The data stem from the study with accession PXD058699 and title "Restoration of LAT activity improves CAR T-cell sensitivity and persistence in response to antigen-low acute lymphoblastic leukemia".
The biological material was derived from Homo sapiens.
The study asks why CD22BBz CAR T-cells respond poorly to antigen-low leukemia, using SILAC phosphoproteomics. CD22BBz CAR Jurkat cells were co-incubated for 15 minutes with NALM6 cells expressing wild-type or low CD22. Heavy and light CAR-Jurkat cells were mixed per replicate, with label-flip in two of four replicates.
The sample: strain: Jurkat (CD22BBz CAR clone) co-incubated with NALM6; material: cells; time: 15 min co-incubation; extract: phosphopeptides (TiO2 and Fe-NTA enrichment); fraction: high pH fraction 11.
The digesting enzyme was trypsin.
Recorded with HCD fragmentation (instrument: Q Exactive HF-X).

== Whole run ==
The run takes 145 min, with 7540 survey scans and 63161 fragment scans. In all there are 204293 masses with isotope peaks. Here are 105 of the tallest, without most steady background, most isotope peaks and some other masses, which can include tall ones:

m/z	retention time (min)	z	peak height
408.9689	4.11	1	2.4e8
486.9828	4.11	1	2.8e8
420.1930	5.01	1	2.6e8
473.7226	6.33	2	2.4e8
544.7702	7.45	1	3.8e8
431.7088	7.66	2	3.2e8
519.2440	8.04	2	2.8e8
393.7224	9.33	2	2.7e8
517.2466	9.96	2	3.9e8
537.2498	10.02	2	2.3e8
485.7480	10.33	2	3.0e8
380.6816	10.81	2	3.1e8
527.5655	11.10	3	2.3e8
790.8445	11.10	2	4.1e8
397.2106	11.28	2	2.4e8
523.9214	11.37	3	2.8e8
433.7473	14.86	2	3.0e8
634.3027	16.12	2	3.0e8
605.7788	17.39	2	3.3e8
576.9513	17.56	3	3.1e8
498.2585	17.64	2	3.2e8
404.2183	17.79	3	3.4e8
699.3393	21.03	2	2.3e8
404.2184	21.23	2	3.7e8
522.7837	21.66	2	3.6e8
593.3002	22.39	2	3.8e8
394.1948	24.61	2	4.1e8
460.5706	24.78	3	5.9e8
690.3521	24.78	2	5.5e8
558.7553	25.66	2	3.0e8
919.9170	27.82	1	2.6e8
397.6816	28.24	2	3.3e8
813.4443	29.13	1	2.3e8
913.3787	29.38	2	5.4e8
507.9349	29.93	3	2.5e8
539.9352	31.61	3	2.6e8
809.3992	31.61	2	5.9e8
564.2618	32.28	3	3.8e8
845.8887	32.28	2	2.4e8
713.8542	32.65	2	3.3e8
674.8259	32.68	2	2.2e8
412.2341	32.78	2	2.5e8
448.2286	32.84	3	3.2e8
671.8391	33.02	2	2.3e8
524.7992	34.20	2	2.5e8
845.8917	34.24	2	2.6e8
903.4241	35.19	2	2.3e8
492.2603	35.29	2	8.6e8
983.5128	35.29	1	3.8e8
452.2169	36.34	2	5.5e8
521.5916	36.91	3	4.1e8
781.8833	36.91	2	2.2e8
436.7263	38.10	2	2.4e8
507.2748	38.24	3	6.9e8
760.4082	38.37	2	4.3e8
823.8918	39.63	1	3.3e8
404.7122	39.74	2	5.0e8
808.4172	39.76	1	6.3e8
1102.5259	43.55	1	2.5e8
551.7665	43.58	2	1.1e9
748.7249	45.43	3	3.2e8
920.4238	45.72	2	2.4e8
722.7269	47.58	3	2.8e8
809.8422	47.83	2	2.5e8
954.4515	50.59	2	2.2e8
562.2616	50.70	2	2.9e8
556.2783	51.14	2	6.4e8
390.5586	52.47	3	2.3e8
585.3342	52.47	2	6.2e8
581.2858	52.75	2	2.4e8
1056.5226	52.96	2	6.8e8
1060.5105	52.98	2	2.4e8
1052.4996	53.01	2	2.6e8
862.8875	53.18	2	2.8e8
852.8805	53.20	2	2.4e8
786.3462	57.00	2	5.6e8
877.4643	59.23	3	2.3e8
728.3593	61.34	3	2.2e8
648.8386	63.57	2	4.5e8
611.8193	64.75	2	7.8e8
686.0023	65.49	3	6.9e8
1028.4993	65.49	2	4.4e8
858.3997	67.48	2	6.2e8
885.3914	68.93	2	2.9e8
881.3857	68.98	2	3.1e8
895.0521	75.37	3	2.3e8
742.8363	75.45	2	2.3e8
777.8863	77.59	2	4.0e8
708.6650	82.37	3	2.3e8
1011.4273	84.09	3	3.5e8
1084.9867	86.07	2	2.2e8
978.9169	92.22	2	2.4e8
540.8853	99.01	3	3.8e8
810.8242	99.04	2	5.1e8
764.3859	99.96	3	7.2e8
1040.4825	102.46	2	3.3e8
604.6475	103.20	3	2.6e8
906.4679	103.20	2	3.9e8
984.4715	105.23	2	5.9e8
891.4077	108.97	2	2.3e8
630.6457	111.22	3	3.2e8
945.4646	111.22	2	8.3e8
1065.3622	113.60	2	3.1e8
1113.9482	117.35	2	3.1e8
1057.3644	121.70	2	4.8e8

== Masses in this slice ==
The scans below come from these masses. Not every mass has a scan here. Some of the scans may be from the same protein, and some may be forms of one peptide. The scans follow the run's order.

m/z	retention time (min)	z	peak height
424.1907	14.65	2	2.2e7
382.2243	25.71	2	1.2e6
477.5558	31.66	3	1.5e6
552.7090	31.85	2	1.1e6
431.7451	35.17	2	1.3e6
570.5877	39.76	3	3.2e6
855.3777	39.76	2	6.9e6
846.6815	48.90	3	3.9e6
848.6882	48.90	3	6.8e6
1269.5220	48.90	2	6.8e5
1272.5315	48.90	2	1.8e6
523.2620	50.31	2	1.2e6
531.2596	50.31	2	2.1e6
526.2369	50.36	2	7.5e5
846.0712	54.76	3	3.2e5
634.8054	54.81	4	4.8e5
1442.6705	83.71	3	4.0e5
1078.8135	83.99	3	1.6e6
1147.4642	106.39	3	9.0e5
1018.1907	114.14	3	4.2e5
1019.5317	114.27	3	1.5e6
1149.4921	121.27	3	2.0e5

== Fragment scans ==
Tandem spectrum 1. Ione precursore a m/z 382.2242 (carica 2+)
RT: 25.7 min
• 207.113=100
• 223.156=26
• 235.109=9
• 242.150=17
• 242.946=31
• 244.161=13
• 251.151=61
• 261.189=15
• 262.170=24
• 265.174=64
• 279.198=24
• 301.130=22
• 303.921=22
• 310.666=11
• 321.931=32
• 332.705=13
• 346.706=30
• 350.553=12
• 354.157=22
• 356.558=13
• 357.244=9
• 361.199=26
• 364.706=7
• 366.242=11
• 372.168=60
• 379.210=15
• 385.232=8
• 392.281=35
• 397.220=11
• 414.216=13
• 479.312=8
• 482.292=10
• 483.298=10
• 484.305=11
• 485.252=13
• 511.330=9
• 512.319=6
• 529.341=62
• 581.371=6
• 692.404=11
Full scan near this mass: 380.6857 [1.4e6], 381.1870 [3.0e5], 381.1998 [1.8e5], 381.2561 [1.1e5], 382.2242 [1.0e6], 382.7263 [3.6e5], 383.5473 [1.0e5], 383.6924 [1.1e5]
Peak labels: 207.11 a2 | 265.17 y5^2 | 529.34 y5 | 372.17 b3 | 392.28 y4 | 346.71 y6^2 | 301.13 internal YH | 354.16 b3-18 | 242.15 internal AGL | 379.21 internal HAGL | 692.40 y6 | 235.11 b2 | 512.32 y5-17
Putative peptide: AYHAGLK[+4.0251]
Estimated probability: 85%
Runners-up: none
From: ATP-dependent DNA helicase Q5 (RECQL5, O94762)

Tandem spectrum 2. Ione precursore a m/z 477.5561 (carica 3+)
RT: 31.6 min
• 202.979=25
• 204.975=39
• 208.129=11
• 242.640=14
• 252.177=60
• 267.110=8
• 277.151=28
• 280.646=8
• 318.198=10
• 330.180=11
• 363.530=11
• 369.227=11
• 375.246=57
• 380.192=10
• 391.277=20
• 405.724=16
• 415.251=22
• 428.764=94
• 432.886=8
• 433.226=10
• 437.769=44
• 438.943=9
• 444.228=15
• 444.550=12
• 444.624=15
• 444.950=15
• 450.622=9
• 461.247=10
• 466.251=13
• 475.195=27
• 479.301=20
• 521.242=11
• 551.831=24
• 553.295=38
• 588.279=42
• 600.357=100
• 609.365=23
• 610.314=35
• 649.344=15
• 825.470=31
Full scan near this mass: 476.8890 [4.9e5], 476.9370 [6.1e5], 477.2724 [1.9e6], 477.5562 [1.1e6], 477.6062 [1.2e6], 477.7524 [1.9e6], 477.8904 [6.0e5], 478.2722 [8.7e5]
Peak labels: none made
Putative peptide: unidentified

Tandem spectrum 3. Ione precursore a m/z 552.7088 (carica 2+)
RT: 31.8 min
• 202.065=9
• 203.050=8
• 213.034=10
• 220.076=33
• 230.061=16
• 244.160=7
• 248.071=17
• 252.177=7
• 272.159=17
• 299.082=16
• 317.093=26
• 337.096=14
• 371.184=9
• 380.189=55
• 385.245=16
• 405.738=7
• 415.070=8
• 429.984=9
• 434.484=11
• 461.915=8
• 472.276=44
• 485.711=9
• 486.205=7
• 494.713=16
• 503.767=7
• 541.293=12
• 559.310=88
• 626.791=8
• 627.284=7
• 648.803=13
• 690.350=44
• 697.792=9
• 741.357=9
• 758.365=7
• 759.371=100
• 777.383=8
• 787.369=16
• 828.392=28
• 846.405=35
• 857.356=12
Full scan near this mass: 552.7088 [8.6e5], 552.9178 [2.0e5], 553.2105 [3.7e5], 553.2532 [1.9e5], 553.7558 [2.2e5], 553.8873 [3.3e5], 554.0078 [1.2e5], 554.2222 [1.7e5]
Peak labels: none made
Putative peptide: none found

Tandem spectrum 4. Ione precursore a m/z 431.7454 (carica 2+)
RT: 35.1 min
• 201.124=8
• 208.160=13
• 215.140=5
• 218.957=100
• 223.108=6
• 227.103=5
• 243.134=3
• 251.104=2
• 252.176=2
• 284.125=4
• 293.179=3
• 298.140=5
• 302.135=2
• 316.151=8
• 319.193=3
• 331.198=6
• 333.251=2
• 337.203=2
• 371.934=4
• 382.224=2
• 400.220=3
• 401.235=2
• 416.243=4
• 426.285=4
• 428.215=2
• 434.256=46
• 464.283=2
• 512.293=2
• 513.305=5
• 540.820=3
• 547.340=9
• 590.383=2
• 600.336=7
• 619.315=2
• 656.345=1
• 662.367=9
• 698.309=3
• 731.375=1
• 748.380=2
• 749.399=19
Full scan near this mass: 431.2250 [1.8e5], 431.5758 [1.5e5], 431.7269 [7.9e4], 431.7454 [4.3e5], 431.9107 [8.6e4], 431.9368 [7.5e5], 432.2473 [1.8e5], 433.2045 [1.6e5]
Peak labels: 434.26 y4 | 749.40 y7 | 208.16 y2 | 547.34 y5 | 662.37 y6 | 201.12 b2 | 316.15 b3 | 298.14 b3-18 | 227.10 internal PE | 284.13 internal PEG | 416.24 y4-18 | 319.19 y3-18 | 337.20 y3
Putative peptide: LSDIPEGK[+4.0251]
Estimated probability: 99%
Runners-up: none
From: Putative cytochrome b-c1 complex subunit Rieske-like protein 1 (UQCRFS1P1, P0C7P4) (or a close relative)

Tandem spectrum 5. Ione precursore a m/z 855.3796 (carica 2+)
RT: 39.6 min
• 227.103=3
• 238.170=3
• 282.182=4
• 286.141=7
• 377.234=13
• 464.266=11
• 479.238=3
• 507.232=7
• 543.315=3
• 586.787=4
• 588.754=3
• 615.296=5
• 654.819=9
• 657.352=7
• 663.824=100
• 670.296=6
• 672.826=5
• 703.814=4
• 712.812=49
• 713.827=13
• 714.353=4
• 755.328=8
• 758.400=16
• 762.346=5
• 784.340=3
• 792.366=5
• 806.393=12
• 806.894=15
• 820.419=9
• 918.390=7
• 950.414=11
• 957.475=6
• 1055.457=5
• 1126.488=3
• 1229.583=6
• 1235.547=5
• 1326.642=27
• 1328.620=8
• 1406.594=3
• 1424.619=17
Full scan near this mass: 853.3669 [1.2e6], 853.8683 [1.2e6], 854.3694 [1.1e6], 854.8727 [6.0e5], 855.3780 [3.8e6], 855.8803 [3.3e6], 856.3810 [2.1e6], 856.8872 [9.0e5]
Peak labels: 663.82 y14-98^2 | 712.81 y14^2 | 1326.64 y14-98 | 1424.62 y14 | 806.89 prec-98^2 M+1 | 377.23 y3 | 806.39 prec-98^2 | 820.42 y8-98 | 755.33 y7 | 657.35 y7-98 | 286.14 b3 | 507.23 internal PGGSAH | 918.39 y8 | 1229.58 y13-98 | 957.48 y9-98 | 1235.55 b14-98 | 762.35 y15^2 | 1055.46 y9 | 615.30 y13-98^2 | 792.37 b9 | 586.79 y12-98^2 | 703.81 y14-18^2 | 227.10 internal PE | 479.24 y9-98^2 | 1126.49 y10
Putative peptide: GEVPGGSAHYGGPS[+79.9663]PEK[+4.0251]
Estimated probability: 99%
Runners-up: none
From: ATP-dependent DNA helicase Q5 (RECQL5, O94762)

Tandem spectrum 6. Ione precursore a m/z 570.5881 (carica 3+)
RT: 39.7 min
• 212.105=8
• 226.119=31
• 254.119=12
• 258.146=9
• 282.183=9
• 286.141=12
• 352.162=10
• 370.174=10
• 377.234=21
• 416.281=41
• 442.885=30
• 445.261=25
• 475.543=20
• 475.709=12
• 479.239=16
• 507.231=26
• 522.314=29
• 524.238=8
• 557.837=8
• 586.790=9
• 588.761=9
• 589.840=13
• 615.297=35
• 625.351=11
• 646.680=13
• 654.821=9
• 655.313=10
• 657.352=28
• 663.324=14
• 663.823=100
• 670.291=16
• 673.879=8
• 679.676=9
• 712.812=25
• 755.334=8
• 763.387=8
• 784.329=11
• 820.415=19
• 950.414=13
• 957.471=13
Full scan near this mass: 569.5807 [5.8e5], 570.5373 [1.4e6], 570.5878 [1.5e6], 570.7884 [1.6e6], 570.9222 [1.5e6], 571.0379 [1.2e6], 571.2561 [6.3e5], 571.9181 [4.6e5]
Same neutral mass as scan 5, at another charge and at about the same time. The peaks in common include scan 5's b3, y3, y7 and y14^2.
Peak labels: 663.82 y14-98^2 | 615.30 y13-98^2 | 657.35 y7-98 | 507.23 internal PGGSAH | 712.81 y14^2 | 377.23 y3 | 475.54 y14^3 | 820.42 y8-98 | 479.24 y9-98^2 | 957.47 y9-98 | 286.14 b3 | 655.31 b8 | 370.17 internal PGGSA | 586.79 y12-98^2 | 258.15 a3 | 212.11 internal PGG | 755.33 y7
Putative peptide: GEVPGGSAHYGGPS[+79.9663]PEK[+4.0251]
Estimated probability: 90%
Runners-up: none
From: ATP-dependent DNA helicase Q5 (RECQL5, O94762)

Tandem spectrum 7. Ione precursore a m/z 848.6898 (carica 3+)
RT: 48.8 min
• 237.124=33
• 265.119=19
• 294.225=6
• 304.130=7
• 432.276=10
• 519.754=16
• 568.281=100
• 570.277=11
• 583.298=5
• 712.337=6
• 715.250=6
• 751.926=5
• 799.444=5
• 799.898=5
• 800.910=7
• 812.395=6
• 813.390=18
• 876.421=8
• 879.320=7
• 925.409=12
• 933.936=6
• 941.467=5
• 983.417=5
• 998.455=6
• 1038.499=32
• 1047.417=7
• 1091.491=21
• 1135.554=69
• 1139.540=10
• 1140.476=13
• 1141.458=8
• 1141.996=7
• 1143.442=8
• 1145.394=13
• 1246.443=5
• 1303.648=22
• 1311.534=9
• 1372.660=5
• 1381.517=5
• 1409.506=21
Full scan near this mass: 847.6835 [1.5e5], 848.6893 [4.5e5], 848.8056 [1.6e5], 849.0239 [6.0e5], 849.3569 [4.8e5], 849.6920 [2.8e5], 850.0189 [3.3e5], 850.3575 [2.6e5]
Peak labels: 568.28 y9^2 | 1135.55 y9 | 237.12 a2 | 1038.50 y8 | 1303.65 y11 | 1409.51 b14 | 1091.49 y21-98^2 | 265.12 b2 | 813.39 y6 | 519.75 y8^2 | 1140.48 y21^2 | 925.41 y17^2 | 1311.53 b14-98 | 1143.44 b12-98 | 876.42 y17-98^2 | 304.13 b3-18 | 712.34 y5 | 998.46 y19-98^2 | 933.94 y18-98^2 | 812.40 y15-98^2 | 294.23 y2 | 583.30 y4 | 1372.66 y12-98 | 1381.52 a14
Putative peptide: YTGEEDGAGGHS[+79.9663]PAPPQTEEC[+57.0215]LR[+6.0201]
Estimated probability: 99%
Runners-up: none
From: ATP-dependent DNA helicase Q5 (RECQL5, O94762)

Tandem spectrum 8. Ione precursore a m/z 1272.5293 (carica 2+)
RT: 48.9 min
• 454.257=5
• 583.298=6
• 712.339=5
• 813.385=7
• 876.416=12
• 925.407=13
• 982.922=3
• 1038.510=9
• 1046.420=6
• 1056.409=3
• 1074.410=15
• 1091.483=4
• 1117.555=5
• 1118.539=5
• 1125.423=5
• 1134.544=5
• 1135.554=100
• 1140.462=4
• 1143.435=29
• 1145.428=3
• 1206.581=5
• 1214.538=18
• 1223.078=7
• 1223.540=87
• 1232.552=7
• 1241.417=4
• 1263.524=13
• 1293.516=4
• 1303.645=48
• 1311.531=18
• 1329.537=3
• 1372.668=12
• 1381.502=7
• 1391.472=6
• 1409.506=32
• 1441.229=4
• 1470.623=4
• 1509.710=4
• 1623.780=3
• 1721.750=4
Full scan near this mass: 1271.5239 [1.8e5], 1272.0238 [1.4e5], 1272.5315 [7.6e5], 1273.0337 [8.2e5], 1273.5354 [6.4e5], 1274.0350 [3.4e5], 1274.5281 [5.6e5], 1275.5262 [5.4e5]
Same neutral mass as scan 7, at another charge and at about the same time. The peaks in common include that scan's y4, y5, y6, y8, y9, y11, y17^2 and y21^2.
Peak labels: 1135.55 y9 | 1223.54 prec-98^2 | 1303.65 y11 | 1409.51 b14 | 1143.44 b12-98 | 1311.53 b14-98 | 1074.41 b11 | 925.41 y17^2 | 1263.52 prec-18^2 | 876.42 y17-98^2 | 1372.67 y12-98 | 1038.51 y8 | 813.39 y6 | 1381.50 a14 | 583.30 y4 | 1391.47 b14-18 | 1046.42 a11 | 1118.54 y9-17 | 1117.56 y9-18 | 454.26 y3 | 1206.58 y10 | 712.34 y5 | 1241.42 b12 | 1140.46 y21^2 | 1470.62 y12 | 1091.48 y21-98^2 | 1509.71 y13-98 | 1721.75 y15 | 1623.78 y15-98 | 982.92 y18^2 | 1056.41 b11-18
Putative peptide: YTGEEDGAGGHS[+79.9663]PAPPQTEEC[+57.0215]LR[+6.0201]
Estimated probability: 99%
Runners-up: none
From: ATP-dependent DNA helicase Q5 (RECQL5, O94762)

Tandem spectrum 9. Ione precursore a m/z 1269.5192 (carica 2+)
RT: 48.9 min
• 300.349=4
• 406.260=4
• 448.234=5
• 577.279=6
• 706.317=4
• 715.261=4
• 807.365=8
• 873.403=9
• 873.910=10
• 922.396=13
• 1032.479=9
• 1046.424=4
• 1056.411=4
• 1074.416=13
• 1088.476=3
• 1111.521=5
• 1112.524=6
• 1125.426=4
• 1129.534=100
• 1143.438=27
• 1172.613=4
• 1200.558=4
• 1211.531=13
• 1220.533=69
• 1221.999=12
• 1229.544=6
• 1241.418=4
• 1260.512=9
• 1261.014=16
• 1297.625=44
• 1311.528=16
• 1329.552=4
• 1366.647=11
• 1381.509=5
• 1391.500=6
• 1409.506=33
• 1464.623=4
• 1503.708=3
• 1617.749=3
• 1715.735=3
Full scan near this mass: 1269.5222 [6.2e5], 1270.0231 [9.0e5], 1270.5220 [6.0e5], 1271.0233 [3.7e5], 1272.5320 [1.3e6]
Against scan 8, this peptide measures about 6.02 Da lighter. Shared peaks include scan 8's b11, b12 and b14. Shifted by that mass: scan 8's y3 to 448.23, y4 to 577.28, y5 to 706.32, y6 to 807.37, y8 to 1032.48.
Peak labels: 1129.53 y9 | 1220.53 prec-98^2 | 1297.63 y11 | 1409.51 b14 | 1143.44 b12-98 | 1311.53 b14-98 | 1261.01 prec-17^2 | 922.40 y17^2 | 1074.42 b11 | 1366.65 y12-98 | 873.91 y17-98^2 M+1 | 873.40 y17-98^2 | 1032.48 y8 | 1260.51 prec-18^2 | 807.37 y6 | 1391.50 b14-18 | 577.28 y4 | 1112.52 y9-18 M+1 | 448.23 y3 | 1381.51 a14 | 1111.52 y9-18 | 706.32 y5 | 1046.42 a11 | 1464.62 y12 | 1241.42 b12 | 1056.41 b11-18 | 1715.74 y15 | 1503.71 y13-98 | 1088.48 y21-98^2 | 1617.75 y15-98
Putative peptide: YTGEEDGAGGHS[+79.9663]PAPPQTEEC[+57.0215]LR
Estimated probability: 99%
Runners-up: none
From: ATP-dependent DNA helicase Q5 (RECQL5, O94762)

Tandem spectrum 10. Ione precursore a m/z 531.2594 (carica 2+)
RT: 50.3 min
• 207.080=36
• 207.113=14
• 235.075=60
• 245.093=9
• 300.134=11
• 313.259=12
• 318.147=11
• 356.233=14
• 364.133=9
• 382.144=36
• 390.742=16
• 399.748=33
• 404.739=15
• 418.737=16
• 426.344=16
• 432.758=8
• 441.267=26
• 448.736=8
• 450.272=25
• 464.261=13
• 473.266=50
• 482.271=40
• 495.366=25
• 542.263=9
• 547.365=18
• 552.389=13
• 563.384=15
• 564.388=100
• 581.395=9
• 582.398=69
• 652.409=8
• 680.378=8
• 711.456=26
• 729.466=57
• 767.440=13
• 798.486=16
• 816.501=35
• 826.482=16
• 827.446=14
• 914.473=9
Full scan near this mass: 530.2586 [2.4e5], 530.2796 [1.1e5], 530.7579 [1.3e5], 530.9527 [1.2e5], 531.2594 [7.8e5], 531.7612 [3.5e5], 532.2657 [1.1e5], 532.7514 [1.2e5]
Peak labels: 582.40 y5-98 | 235.08 b2 | 729.47 y6-98 | 482.27 prec-98^2 | 207.08 a2 | 382.14 b3 | 816.50 y7-98 | 495.37 y4-98 | 426.34 y3 | 827.45 y6 | 313.26 y2 | 318.15 b3-64 | 364.13 b3-18 | 914.47 y7 | 448.74 y7-18^2 | 680.38 y5
Putative peptide: M[+15.9949]SFSS[+79.9663]LK[+4.0251]R[+6.0201]
Estimated probability: 98%
Runners-up: none
From: Merlin (NF2, P35240)

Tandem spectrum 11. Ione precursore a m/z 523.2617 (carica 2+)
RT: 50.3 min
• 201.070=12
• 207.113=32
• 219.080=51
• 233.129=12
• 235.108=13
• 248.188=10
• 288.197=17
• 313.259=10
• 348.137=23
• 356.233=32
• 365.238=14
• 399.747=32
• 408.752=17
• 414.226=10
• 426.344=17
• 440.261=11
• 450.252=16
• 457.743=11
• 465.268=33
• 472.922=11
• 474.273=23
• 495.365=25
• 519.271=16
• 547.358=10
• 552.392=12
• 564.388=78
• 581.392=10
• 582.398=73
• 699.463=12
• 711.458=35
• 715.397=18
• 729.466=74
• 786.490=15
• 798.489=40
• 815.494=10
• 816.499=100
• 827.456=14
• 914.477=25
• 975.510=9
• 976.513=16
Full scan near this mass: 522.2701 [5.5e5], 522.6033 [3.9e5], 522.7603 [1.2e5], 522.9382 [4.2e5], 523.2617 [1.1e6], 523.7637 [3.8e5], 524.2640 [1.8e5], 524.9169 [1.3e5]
Against scan 10, the neutral mass is about 16.00 Da lighter. The peaks in common include scan 10's y2, y3 and y7. Shifted by that mass: scan 10's b2 to 219.08.
Peak labels: 816.50 y7-98 | 729.47 y6-98 | 582.40 y5-98 | 219.08 b2 | 207.11 internal SF-28 | 914.48 y7 | 495.37 y4-98 | 474.27 prec-98^2 | 348.14 b3-18 | 408.75 y7-98^2 | 426.34 y3 | 365.24 y6-98^2 | 235.11 internal SF | 201.07 b2-18 | 457.74 y7^2 | 414.23 y6^2 | 313.26 y2 | 248.19 y4-98^2
Putative peptide: MSFSS[+79.9663]LK[+4.0251]R[+6.0201]
Estimated probability: 98%
Runners-up: none
From: Merlin (NF2, P35240)

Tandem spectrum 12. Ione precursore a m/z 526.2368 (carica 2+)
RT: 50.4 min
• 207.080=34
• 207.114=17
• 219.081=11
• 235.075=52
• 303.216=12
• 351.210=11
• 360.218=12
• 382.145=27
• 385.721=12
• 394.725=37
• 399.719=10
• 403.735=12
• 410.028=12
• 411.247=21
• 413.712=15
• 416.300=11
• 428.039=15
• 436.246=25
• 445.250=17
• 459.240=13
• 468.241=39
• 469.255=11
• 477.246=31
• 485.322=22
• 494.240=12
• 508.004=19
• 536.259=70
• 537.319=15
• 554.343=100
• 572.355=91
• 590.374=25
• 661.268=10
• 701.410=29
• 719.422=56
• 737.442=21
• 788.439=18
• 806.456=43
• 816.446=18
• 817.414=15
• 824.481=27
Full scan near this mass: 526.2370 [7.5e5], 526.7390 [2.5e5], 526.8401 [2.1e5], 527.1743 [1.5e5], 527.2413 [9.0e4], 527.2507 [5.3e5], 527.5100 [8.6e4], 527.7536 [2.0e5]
Compared with scan 10, this peptide measures about 10.05 Da lighter. Shared peaks include scan 10's b2 and b3. Shifted by that mass: that scan's y2 to 303.22, y3 to 416.30.
Peak labels: 572.36 y5-98 | 719.42 y6-98 | 235.08 b2 | 806.46 y7-98 | 207.08 a2 | 477.25 prec-98^2 | 382.15 b3 | 485.32 y4-98 | 303.22 y2 | 403.74 y7-98^2 | 494.24 prec-64^2 | 360.22 y6-98^2 | 416.30 y3
Putative peptide: M[+15.9949]SFSS[+79.9663]LKR
Estimated probability: 90%
Runners-up: M[+15.9949]SFS[+79.9663]SLKR (5%)
From: Merlin (NF2, P35240)

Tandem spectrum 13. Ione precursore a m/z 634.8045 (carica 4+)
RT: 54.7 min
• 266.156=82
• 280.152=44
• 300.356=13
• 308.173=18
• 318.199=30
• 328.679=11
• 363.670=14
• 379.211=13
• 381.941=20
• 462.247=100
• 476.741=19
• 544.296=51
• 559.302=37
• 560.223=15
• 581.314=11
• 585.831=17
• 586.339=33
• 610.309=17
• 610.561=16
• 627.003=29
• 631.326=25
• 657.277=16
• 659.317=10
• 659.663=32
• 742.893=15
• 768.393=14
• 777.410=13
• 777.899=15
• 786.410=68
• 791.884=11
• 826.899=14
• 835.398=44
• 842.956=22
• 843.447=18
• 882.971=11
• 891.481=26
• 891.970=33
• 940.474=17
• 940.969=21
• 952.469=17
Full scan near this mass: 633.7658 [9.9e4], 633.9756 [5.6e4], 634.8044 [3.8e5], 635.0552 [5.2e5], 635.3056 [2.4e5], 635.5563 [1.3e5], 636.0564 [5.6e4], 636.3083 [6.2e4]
Peak labels: 462.25 b5-98 | 786.41 y14-98^2 | 544.30 y4 | 280.15 b6-98^2 | 835.40 y14^2 | 559.30 b6-98 | 659.66 y17^3 | 318.20 y2 | 891.48 y16-98^2 | 631.33 y5 | 842.96 y15-98^2 | 940.97 y16^2 M+1 | 476.74 y8^2 | 308.17 b3 | 610.31 prec-98^4 | 952.47 y8 | 940.47 y16^2 | 610.56 prec-98^4 M+1 | 657.28 b6 | 560.22 b5 | 742.89 y13-98^2 | 768.39 y6 | 379.21 b4 | 328.68 b7-98^2 | 791.88 y13^2
Putative peptide: HGLAT[+79.9663]PPLSSTLR[+6.0201]S[+79.9663]PSHSPEHR[+6.0201]
Estimated probability: 85%
Runners-up: HGLAT[+79.9663]PPLSS[+79.9663]TLR[+6.0201]SPSHSPEHR[+6.0201] (10%)
From: Centrosomal protein of 135 kDa (CEP135, Q66GS9)

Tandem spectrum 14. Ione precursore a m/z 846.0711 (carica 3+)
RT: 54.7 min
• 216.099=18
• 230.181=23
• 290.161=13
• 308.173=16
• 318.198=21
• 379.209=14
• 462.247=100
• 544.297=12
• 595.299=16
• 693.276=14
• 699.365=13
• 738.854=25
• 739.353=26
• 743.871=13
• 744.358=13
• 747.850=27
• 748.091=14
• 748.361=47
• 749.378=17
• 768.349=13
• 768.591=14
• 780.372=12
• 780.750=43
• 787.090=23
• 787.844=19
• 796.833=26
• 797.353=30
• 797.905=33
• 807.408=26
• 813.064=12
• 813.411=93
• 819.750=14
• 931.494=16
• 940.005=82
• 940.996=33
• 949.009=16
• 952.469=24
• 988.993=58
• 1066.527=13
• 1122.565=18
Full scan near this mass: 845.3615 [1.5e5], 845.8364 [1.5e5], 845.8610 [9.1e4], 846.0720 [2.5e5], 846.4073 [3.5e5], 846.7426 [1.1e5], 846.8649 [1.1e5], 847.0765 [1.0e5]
Same neutral mass as scan 13, in a different charge state and at about the same time. Shared peaks include scan 13's b3, b4, y2, y4 and y8.
Peak labels: 462.25 b5-98 | 813.41 prec-98^3 | 940.01 y17-98^2 | 988.99 y17^2 | 748.36 y12^2 | 739.35 y12-18^2 | 952.47 y8 | 318.20 y2 | 1122.57 y20-98^2 | 308.17 b3 | 379.21 b4 | 290.16 b3-18 | 743.87 b14-98^2 | 544.30 y4
Putative peptide: HGLAT[+79.9663]PPLSSTLR[+6.0201]S[+79.9663]PSHSPEHR[+6.0201]
Estimated probability: 65%
Runners-up: HGLAT[+79.9663]PPLSSTLR[+6.0201]SPSHS[+79.9663]PEHR[+6.0201] (10%)
From: Centrosomal protein of 135 kDa (CEP135, Q66GS9), if the peptide is right

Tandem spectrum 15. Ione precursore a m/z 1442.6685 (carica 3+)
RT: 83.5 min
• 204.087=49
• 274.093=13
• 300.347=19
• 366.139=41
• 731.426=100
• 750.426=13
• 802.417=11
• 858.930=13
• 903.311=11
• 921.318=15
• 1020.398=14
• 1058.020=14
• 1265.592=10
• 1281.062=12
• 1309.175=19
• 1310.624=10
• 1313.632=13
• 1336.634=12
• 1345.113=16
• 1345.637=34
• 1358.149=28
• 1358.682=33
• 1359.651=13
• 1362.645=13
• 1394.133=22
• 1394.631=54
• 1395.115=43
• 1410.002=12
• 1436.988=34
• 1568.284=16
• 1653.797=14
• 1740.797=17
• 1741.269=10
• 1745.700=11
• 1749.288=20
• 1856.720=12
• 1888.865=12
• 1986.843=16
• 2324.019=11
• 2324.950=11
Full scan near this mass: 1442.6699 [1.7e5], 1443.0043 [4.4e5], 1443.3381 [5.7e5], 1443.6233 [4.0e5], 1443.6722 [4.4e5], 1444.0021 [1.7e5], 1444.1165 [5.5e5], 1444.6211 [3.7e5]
Peak labels: 731.43 y7 | 1436.99 prec-17^3 | 1749.29 b33-98^2 | 1309.18 y25-98^2 | 921.32 b8 | 1653.80 y31^2 | 1058.02 y19^2 | 858.93 y15^2 | 1410.00 prec-98^3 | 903.31 b8-18
Putative peptide: EDEMTDEAVGDSAEK[+4.0251]PPTFASPETAPEVETSR[+6.0201]T[+79.9663]PPGESIK[+4.0251]
Estimated probability: 25%
Runners-up: EDEMTDEAVGDSAEK[+4.0251]PPTFASPETAPEVETS[+79.9663]R[+6.0201]TPPGESIK[+4.0251] (20%); EDEMTDEAVGDSAEK[+4.0251]PPTFASPETAPEVET[+79.9663]SR[+6.0201]TPPGESIK[+4.0251] (10%)
From: GON-4-like protein (GON4L, Q3T8J9), if the peptide is right

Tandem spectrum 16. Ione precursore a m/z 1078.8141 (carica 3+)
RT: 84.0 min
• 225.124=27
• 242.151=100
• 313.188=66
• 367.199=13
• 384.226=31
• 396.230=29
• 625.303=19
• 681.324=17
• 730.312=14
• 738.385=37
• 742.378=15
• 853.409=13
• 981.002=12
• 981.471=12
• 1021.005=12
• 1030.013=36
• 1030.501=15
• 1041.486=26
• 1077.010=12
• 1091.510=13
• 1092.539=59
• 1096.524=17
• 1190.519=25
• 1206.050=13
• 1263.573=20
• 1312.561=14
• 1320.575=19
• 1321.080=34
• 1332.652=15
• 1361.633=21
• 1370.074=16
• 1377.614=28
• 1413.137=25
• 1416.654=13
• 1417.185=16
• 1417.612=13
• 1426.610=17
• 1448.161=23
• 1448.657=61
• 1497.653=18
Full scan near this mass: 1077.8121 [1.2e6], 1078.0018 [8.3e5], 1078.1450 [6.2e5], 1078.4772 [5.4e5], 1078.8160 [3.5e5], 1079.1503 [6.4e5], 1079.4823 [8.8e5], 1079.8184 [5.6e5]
Peak labels: 242.15 b2 | 313.19 b3 | 1448.66 y30-98^2 M+1 | 1092.54 y12-98 | 738.39 y8 | 1321.08 y27-98^2 M+1 | 384.23 b4 | 396.23 y4 | 225.12 b2-17 | 1190.52 y12 | 1448.16 y30-98^2 | 625.30 y7 | 1320.58 y27-98^2 | 1332.65 b13 | 853.41 y9 | 1417.61 y28-17^2 | 367.20 b4-17
Putative peptide: LQAALDDEEAGGR[+6.0201]PAM[+15.9949]EPGNGS[+79.9663]LDLGGDSAGR[+6.0201]
Estimated probability: 90%
Runners-up: none
From: Heterogeneous nuclear ribonucleoprotein U (HNRNPU, Q00839)

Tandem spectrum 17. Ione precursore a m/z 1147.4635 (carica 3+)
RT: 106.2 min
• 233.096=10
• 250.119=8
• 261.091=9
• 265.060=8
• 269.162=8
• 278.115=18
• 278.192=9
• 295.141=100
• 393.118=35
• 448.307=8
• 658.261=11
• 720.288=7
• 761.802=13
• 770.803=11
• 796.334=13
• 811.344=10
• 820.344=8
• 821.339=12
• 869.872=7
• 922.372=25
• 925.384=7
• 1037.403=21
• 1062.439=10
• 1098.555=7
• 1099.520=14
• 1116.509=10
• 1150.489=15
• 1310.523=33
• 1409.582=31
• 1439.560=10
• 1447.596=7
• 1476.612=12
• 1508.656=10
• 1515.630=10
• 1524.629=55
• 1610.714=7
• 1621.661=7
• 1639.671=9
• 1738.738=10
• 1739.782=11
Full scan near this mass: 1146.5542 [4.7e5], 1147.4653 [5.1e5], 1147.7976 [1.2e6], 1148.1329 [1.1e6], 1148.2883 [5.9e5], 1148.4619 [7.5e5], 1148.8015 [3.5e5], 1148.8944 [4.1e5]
Peak labels: 295.14 b3-98 | 1524.63 y25^2 | 393.12 b3 | 1310.52 y10 | 1409.58 y11 | 922.37 y7 | 1037.40 y8 | 278.12 internal YN | 1150.49 y9 | 796.33 y13-18^2 | 821.34 y6 | 658.26 y5 | 1062.44 y17^2 | 1515.63 y25-18^2 | 1508.66 y12 | 250.12 internal YN-28 | 269.16 y2 | 265.06 b2
Putative peptide: S[+79.9663]PQPPVEEEDEHFDDTVVC[+57.0215]LDTYNC[+57.0215]DLH
Estimated probability: 90%
Runners-up: none
From: Heterogeneous nuclear ribonucleoprotein U (HNRNPU, Q00839)

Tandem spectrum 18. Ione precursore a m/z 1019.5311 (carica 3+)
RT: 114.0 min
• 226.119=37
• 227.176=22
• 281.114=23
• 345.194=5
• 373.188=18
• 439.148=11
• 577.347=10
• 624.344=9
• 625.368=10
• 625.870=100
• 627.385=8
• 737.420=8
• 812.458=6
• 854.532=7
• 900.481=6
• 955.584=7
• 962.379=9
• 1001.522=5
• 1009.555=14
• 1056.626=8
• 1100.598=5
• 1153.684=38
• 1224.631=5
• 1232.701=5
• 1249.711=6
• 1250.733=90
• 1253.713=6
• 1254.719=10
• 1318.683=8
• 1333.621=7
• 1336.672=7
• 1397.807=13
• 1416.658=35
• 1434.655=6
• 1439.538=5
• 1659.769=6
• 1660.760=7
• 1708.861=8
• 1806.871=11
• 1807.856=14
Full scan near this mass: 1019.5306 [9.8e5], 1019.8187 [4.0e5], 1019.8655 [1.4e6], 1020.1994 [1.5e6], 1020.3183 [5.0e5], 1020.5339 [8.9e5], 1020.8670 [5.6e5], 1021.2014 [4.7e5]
Peak labels: 625.87 y12^2 | 1250.73 y12 | 1153.68 y11 | 226.12 internal PQ | 1416.66 b13-18 | 227.18 b2 | 373.19 internal PQF | 1009.56 b10-98 | 1397.81 y13 | 1806.87 b16 | 577.35 y11^2 | 1056.63 y10 | 1708.86 b16-98 | 955.58 y9 | 1333.62 b12 | 1336.67 b13-98 | 1660.76 b15 M+1 | 854.53 y8 | 1434.66 b13 | 1659.77 b15 | 1224.63 y22^2 | 1232.70 y12-18
Putative peptide: LLLDGPPPHS[+79.9663]PETPQFPPTTGAVLYTVK[+4.0251]
Estimated probability: 90%
Runners-up: none
From: GON-4-like protein (GON4L, Q3T8J9)

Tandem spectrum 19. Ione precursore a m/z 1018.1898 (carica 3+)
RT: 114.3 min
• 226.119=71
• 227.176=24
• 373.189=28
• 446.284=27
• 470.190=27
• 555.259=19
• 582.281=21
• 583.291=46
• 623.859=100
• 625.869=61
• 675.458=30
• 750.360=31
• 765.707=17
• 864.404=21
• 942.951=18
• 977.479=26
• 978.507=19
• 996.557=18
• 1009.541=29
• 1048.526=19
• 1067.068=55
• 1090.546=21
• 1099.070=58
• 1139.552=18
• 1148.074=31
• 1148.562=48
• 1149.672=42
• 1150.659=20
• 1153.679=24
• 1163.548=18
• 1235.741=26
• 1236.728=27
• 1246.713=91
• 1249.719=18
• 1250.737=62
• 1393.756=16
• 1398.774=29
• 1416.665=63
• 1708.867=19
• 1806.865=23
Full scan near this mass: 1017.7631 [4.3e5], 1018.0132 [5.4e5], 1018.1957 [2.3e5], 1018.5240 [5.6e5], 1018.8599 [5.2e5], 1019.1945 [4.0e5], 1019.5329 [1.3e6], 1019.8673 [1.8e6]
Compared with scan 18, the neutral mass is about 4.02 Da lighter. The peaks in common include scan 18's b2 and b16. Moved by the same mass, divided by the ion's charge: that scan's y11 to 1149.67, y12 to 1246.71, y12^2 to 623.86, y13 to 1393.76.
Peak labels: 623.86 y12^2 | 1246.71 y12 | 1416.67 b13-18 | 1149.67 y11 | 1009.54 b10-98 | 373.19 internal PQF | 227.18 b2 | 1806.87 b16 | 1048.53 y19-17^2 | 1708.87 b16-98 | 1393.76 y13
Putative peptide: LLLDGPPPHS[+79.9663]PETPQFPPTTGAVLYTVK
Estimated probability: 55%
Runners-up: none
From: GON-4-like protein (GON4L, Q3T8J9), if the peptide is right

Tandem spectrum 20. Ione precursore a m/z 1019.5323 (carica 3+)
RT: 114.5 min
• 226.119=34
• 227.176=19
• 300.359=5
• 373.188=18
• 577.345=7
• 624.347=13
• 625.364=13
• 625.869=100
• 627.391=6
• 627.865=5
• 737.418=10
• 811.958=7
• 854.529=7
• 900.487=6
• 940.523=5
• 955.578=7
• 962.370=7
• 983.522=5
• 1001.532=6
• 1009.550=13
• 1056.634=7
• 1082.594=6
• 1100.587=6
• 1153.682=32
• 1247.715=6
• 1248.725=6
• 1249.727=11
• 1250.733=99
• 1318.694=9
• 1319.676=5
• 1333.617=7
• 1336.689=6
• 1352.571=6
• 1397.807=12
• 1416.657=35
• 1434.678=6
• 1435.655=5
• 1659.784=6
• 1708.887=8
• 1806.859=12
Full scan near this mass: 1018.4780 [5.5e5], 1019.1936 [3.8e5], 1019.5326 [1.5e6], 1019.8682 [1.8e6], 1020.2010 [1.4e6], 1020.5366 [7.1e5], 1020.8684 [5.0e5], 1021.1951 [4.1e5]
Same precursor as scan 18 and at about the same time. The peaks in common include that scan's y8, y9, y10, y11, y11^2, y12, y12^2 and y13.
Peak labels: 625.87 y12^2 | 1250.73 y12 | 1416.66 b13-18 | 226.12 internal PQ | 1153.68 y11 | 227.18 b2 | 373.19 internal PQF | 1009.55 b10-98 | 1397.81 y13 | 1806.86 b16 | 1708.89 b16-98 | 811.96 y15^2 | 854.53 y8 | 577.35 y11^2 | 1333.62 b12 | 955.58 y9 | 1056.63 y10 | 1434.68 b13 | 1659.78 b15 | 1336.69 b13-98 | 627.39 y5 | 940.52 b9
Putative peptide: LLLDGPPPHS[+79.9663]PETPQFPPTTGAVLYTVK[+4.0251]
Estimated probability: 90%
Runners-up: none
From: GON-4-like protein (GON4L, Q3T8J9)

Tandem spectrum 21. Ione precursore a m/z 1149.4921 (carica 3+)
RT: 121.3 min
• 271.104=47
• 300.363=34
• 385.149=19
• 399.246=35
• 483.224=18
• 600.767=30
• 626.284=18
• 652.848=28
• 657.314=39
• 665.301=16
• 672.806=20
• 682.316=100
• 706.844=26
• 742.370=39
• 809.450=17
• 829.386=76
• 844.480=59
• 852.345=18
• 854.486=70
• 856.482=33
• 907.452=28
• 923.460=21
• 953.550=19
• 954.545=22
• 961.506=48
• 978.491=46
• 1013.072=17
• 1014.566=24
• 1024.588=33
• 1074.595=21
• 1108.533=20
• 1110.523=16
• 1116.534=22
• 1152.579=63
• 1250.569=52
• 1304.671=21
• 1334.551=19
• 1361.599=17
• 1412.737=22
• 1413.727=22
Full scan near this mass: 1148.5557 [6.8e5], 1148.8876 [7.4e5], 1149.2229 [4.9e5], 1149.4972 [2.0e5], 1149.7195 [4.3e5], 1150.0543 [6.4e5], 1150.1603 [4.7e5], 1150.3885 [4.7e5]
Peak labels: 1152.58 y10-98 | 1250.57 y10 | 978.49 b9 | 399.25 y3 | 907.45 b8 | 809.45 y7-98 | 1361.60 y11-17 | 665.30 b12^2
Putative peptide: LHAVDEELASS[+79.9663]PVC[+57.0215]MDSFQPMDDS[+79.9663]LIAFR[+6.0201]
Estimated probability: 40%
Runners-up: LHAVDEELAS[+79.9663]SPVC[+57.0215]MDSFQPMDDS[+79.9663]LIAFR[+6.0201] (10%); LHAVDEELASSPVC[+57.0215]MDS[+79.9663]FQPMDDS[+79.9663]LIAFR[+6.0201] (10%)
From: GON-4-like protein (GON4L, Q3T8J9), if the peptide is right

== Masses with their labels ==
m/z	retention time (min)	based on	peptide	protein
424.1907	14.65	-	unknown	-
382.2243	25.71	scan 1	AYHAGLK[+4.0251]	RECQL5
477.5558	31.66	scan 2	unknown	-
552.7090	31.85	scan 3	unknown	-
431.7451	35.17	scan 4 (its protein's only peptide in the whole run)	LSDIPEGK[+4.0251]	UQCRFS1P1 (or a close relative) (rests on one peptide)
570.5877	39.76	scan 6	GEVPGGSAHYGGPS[+79.9663]PEK[+4.0251]	RECQL5
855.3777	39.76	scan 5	GEVPGGSAHYGGPS[+79.9663]PEK[+4.0251]	RECQL5
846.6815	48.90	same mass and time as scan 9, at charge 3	YTGEEDGAGGHS[+79.9663]PAPPQTEEC[+57.0215]LR	RECQL5
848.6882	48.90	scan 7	YTGEEDGAGGHS[+79.9663]PAPPQTEEC[+57.0215]LR[+6.0201]	RECQL5
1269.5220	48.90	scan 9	YTGEEDGAGGHS[+79.9663]PAPPQTEEC[+57.0215]LR	RECQL5
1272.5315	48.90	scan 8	YTGEEDGAGGHS[+79.9663]PAPPQTEEC[+57.0215]LR[+6.0201]	RECQL5
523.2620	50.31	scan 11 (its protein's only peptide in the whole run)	MSFSS[+79.9663]LK[+4.0251]R[+6.0201]	NF2 (rests on one peptide)
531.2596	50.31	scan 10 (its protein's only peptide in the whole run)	M[+15.9949]SFSS[+79.9663]LK[+4.0251]R[+6.0201]	NF2 (rests on one peptide)
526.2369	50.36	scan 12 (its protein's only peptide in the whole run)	M[+15.9949]SFSS[+79.9663]LKR (site uncertain)	NF2 (rests on one peptide)
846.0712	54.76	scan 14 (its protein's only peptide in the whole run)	HGLAT[+79.9663]PPLSSTLR[+6.0201]S[+79.9663]PSHSPEHR[+6.0201] (uncertain)	CEP135, if the peptide is right (rests on one peptide)
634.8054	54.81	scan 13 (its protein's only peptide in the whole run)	HGLAT[+79.9663]PPLSSTLR[+6.0201]S[+79.9663]PSHSPEHR[+6.0201] (site uncertain)	CEP135 (rests on one peptide)
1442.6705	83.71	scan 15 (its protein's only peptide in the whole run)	EDEMTDEAVGDSAEK[+4.0251]PPTFASPETAPEVETSR[+6.0201]T[+79.9663]PPGESIK[+4.0251] (only a guess)	GON4L, if the peptide is right (rests on one peptide)
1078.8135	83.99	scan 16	LQAALDDEEAGGR[+6.0201]PAM[+15.9949]EPGNGS[+79.9663]LDLGGDSAGR[+6.0201]	HNRNPU
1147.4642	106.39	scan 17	S[+79.9663]PQPPVEEEDEHFDDTVVC[+57.0215]LDTYNC[+57.0215]DLH	HNRNPU
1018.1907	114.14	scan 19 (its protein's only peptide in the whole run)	LLLDGPPPHS[+79.9663]PETPQFPPTTGAVLYTVK (uncertain)	GON4L, if the peptide is right (rests on one peptide)
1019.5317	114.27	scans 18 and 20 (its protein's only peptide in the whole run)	LLLDGPPPHS[+79.9663]PETPQFPPTTGAVLYTVK[+4.0251]	GON4L (rests on one peptide)
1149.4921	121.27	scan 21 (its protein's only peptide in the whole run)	LHAVDEELASS[+79.9663]PVC[+57.0215]MDSFQPMDDS[+79.9663]LIAFR[+6.0201] (only a guess)	GON4L, if the peptide is right (rests on one peptide)

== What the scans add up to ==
- Scans 1, 5, 6, 7, 8 and 9: 3 peptides of ATP-dependent DNA helicase Q5 (RECQL5, O94762). These scans cover residues 288-294, 714-730 and 804-826 of its 991 residues.
- Scans 16 and 17: 2 peptides of Heterogeneous nuclear ribonucleoprotein U (HNRNPU, Q00839). These scans cover residues 38-69 and 271-298 of its 825 residues.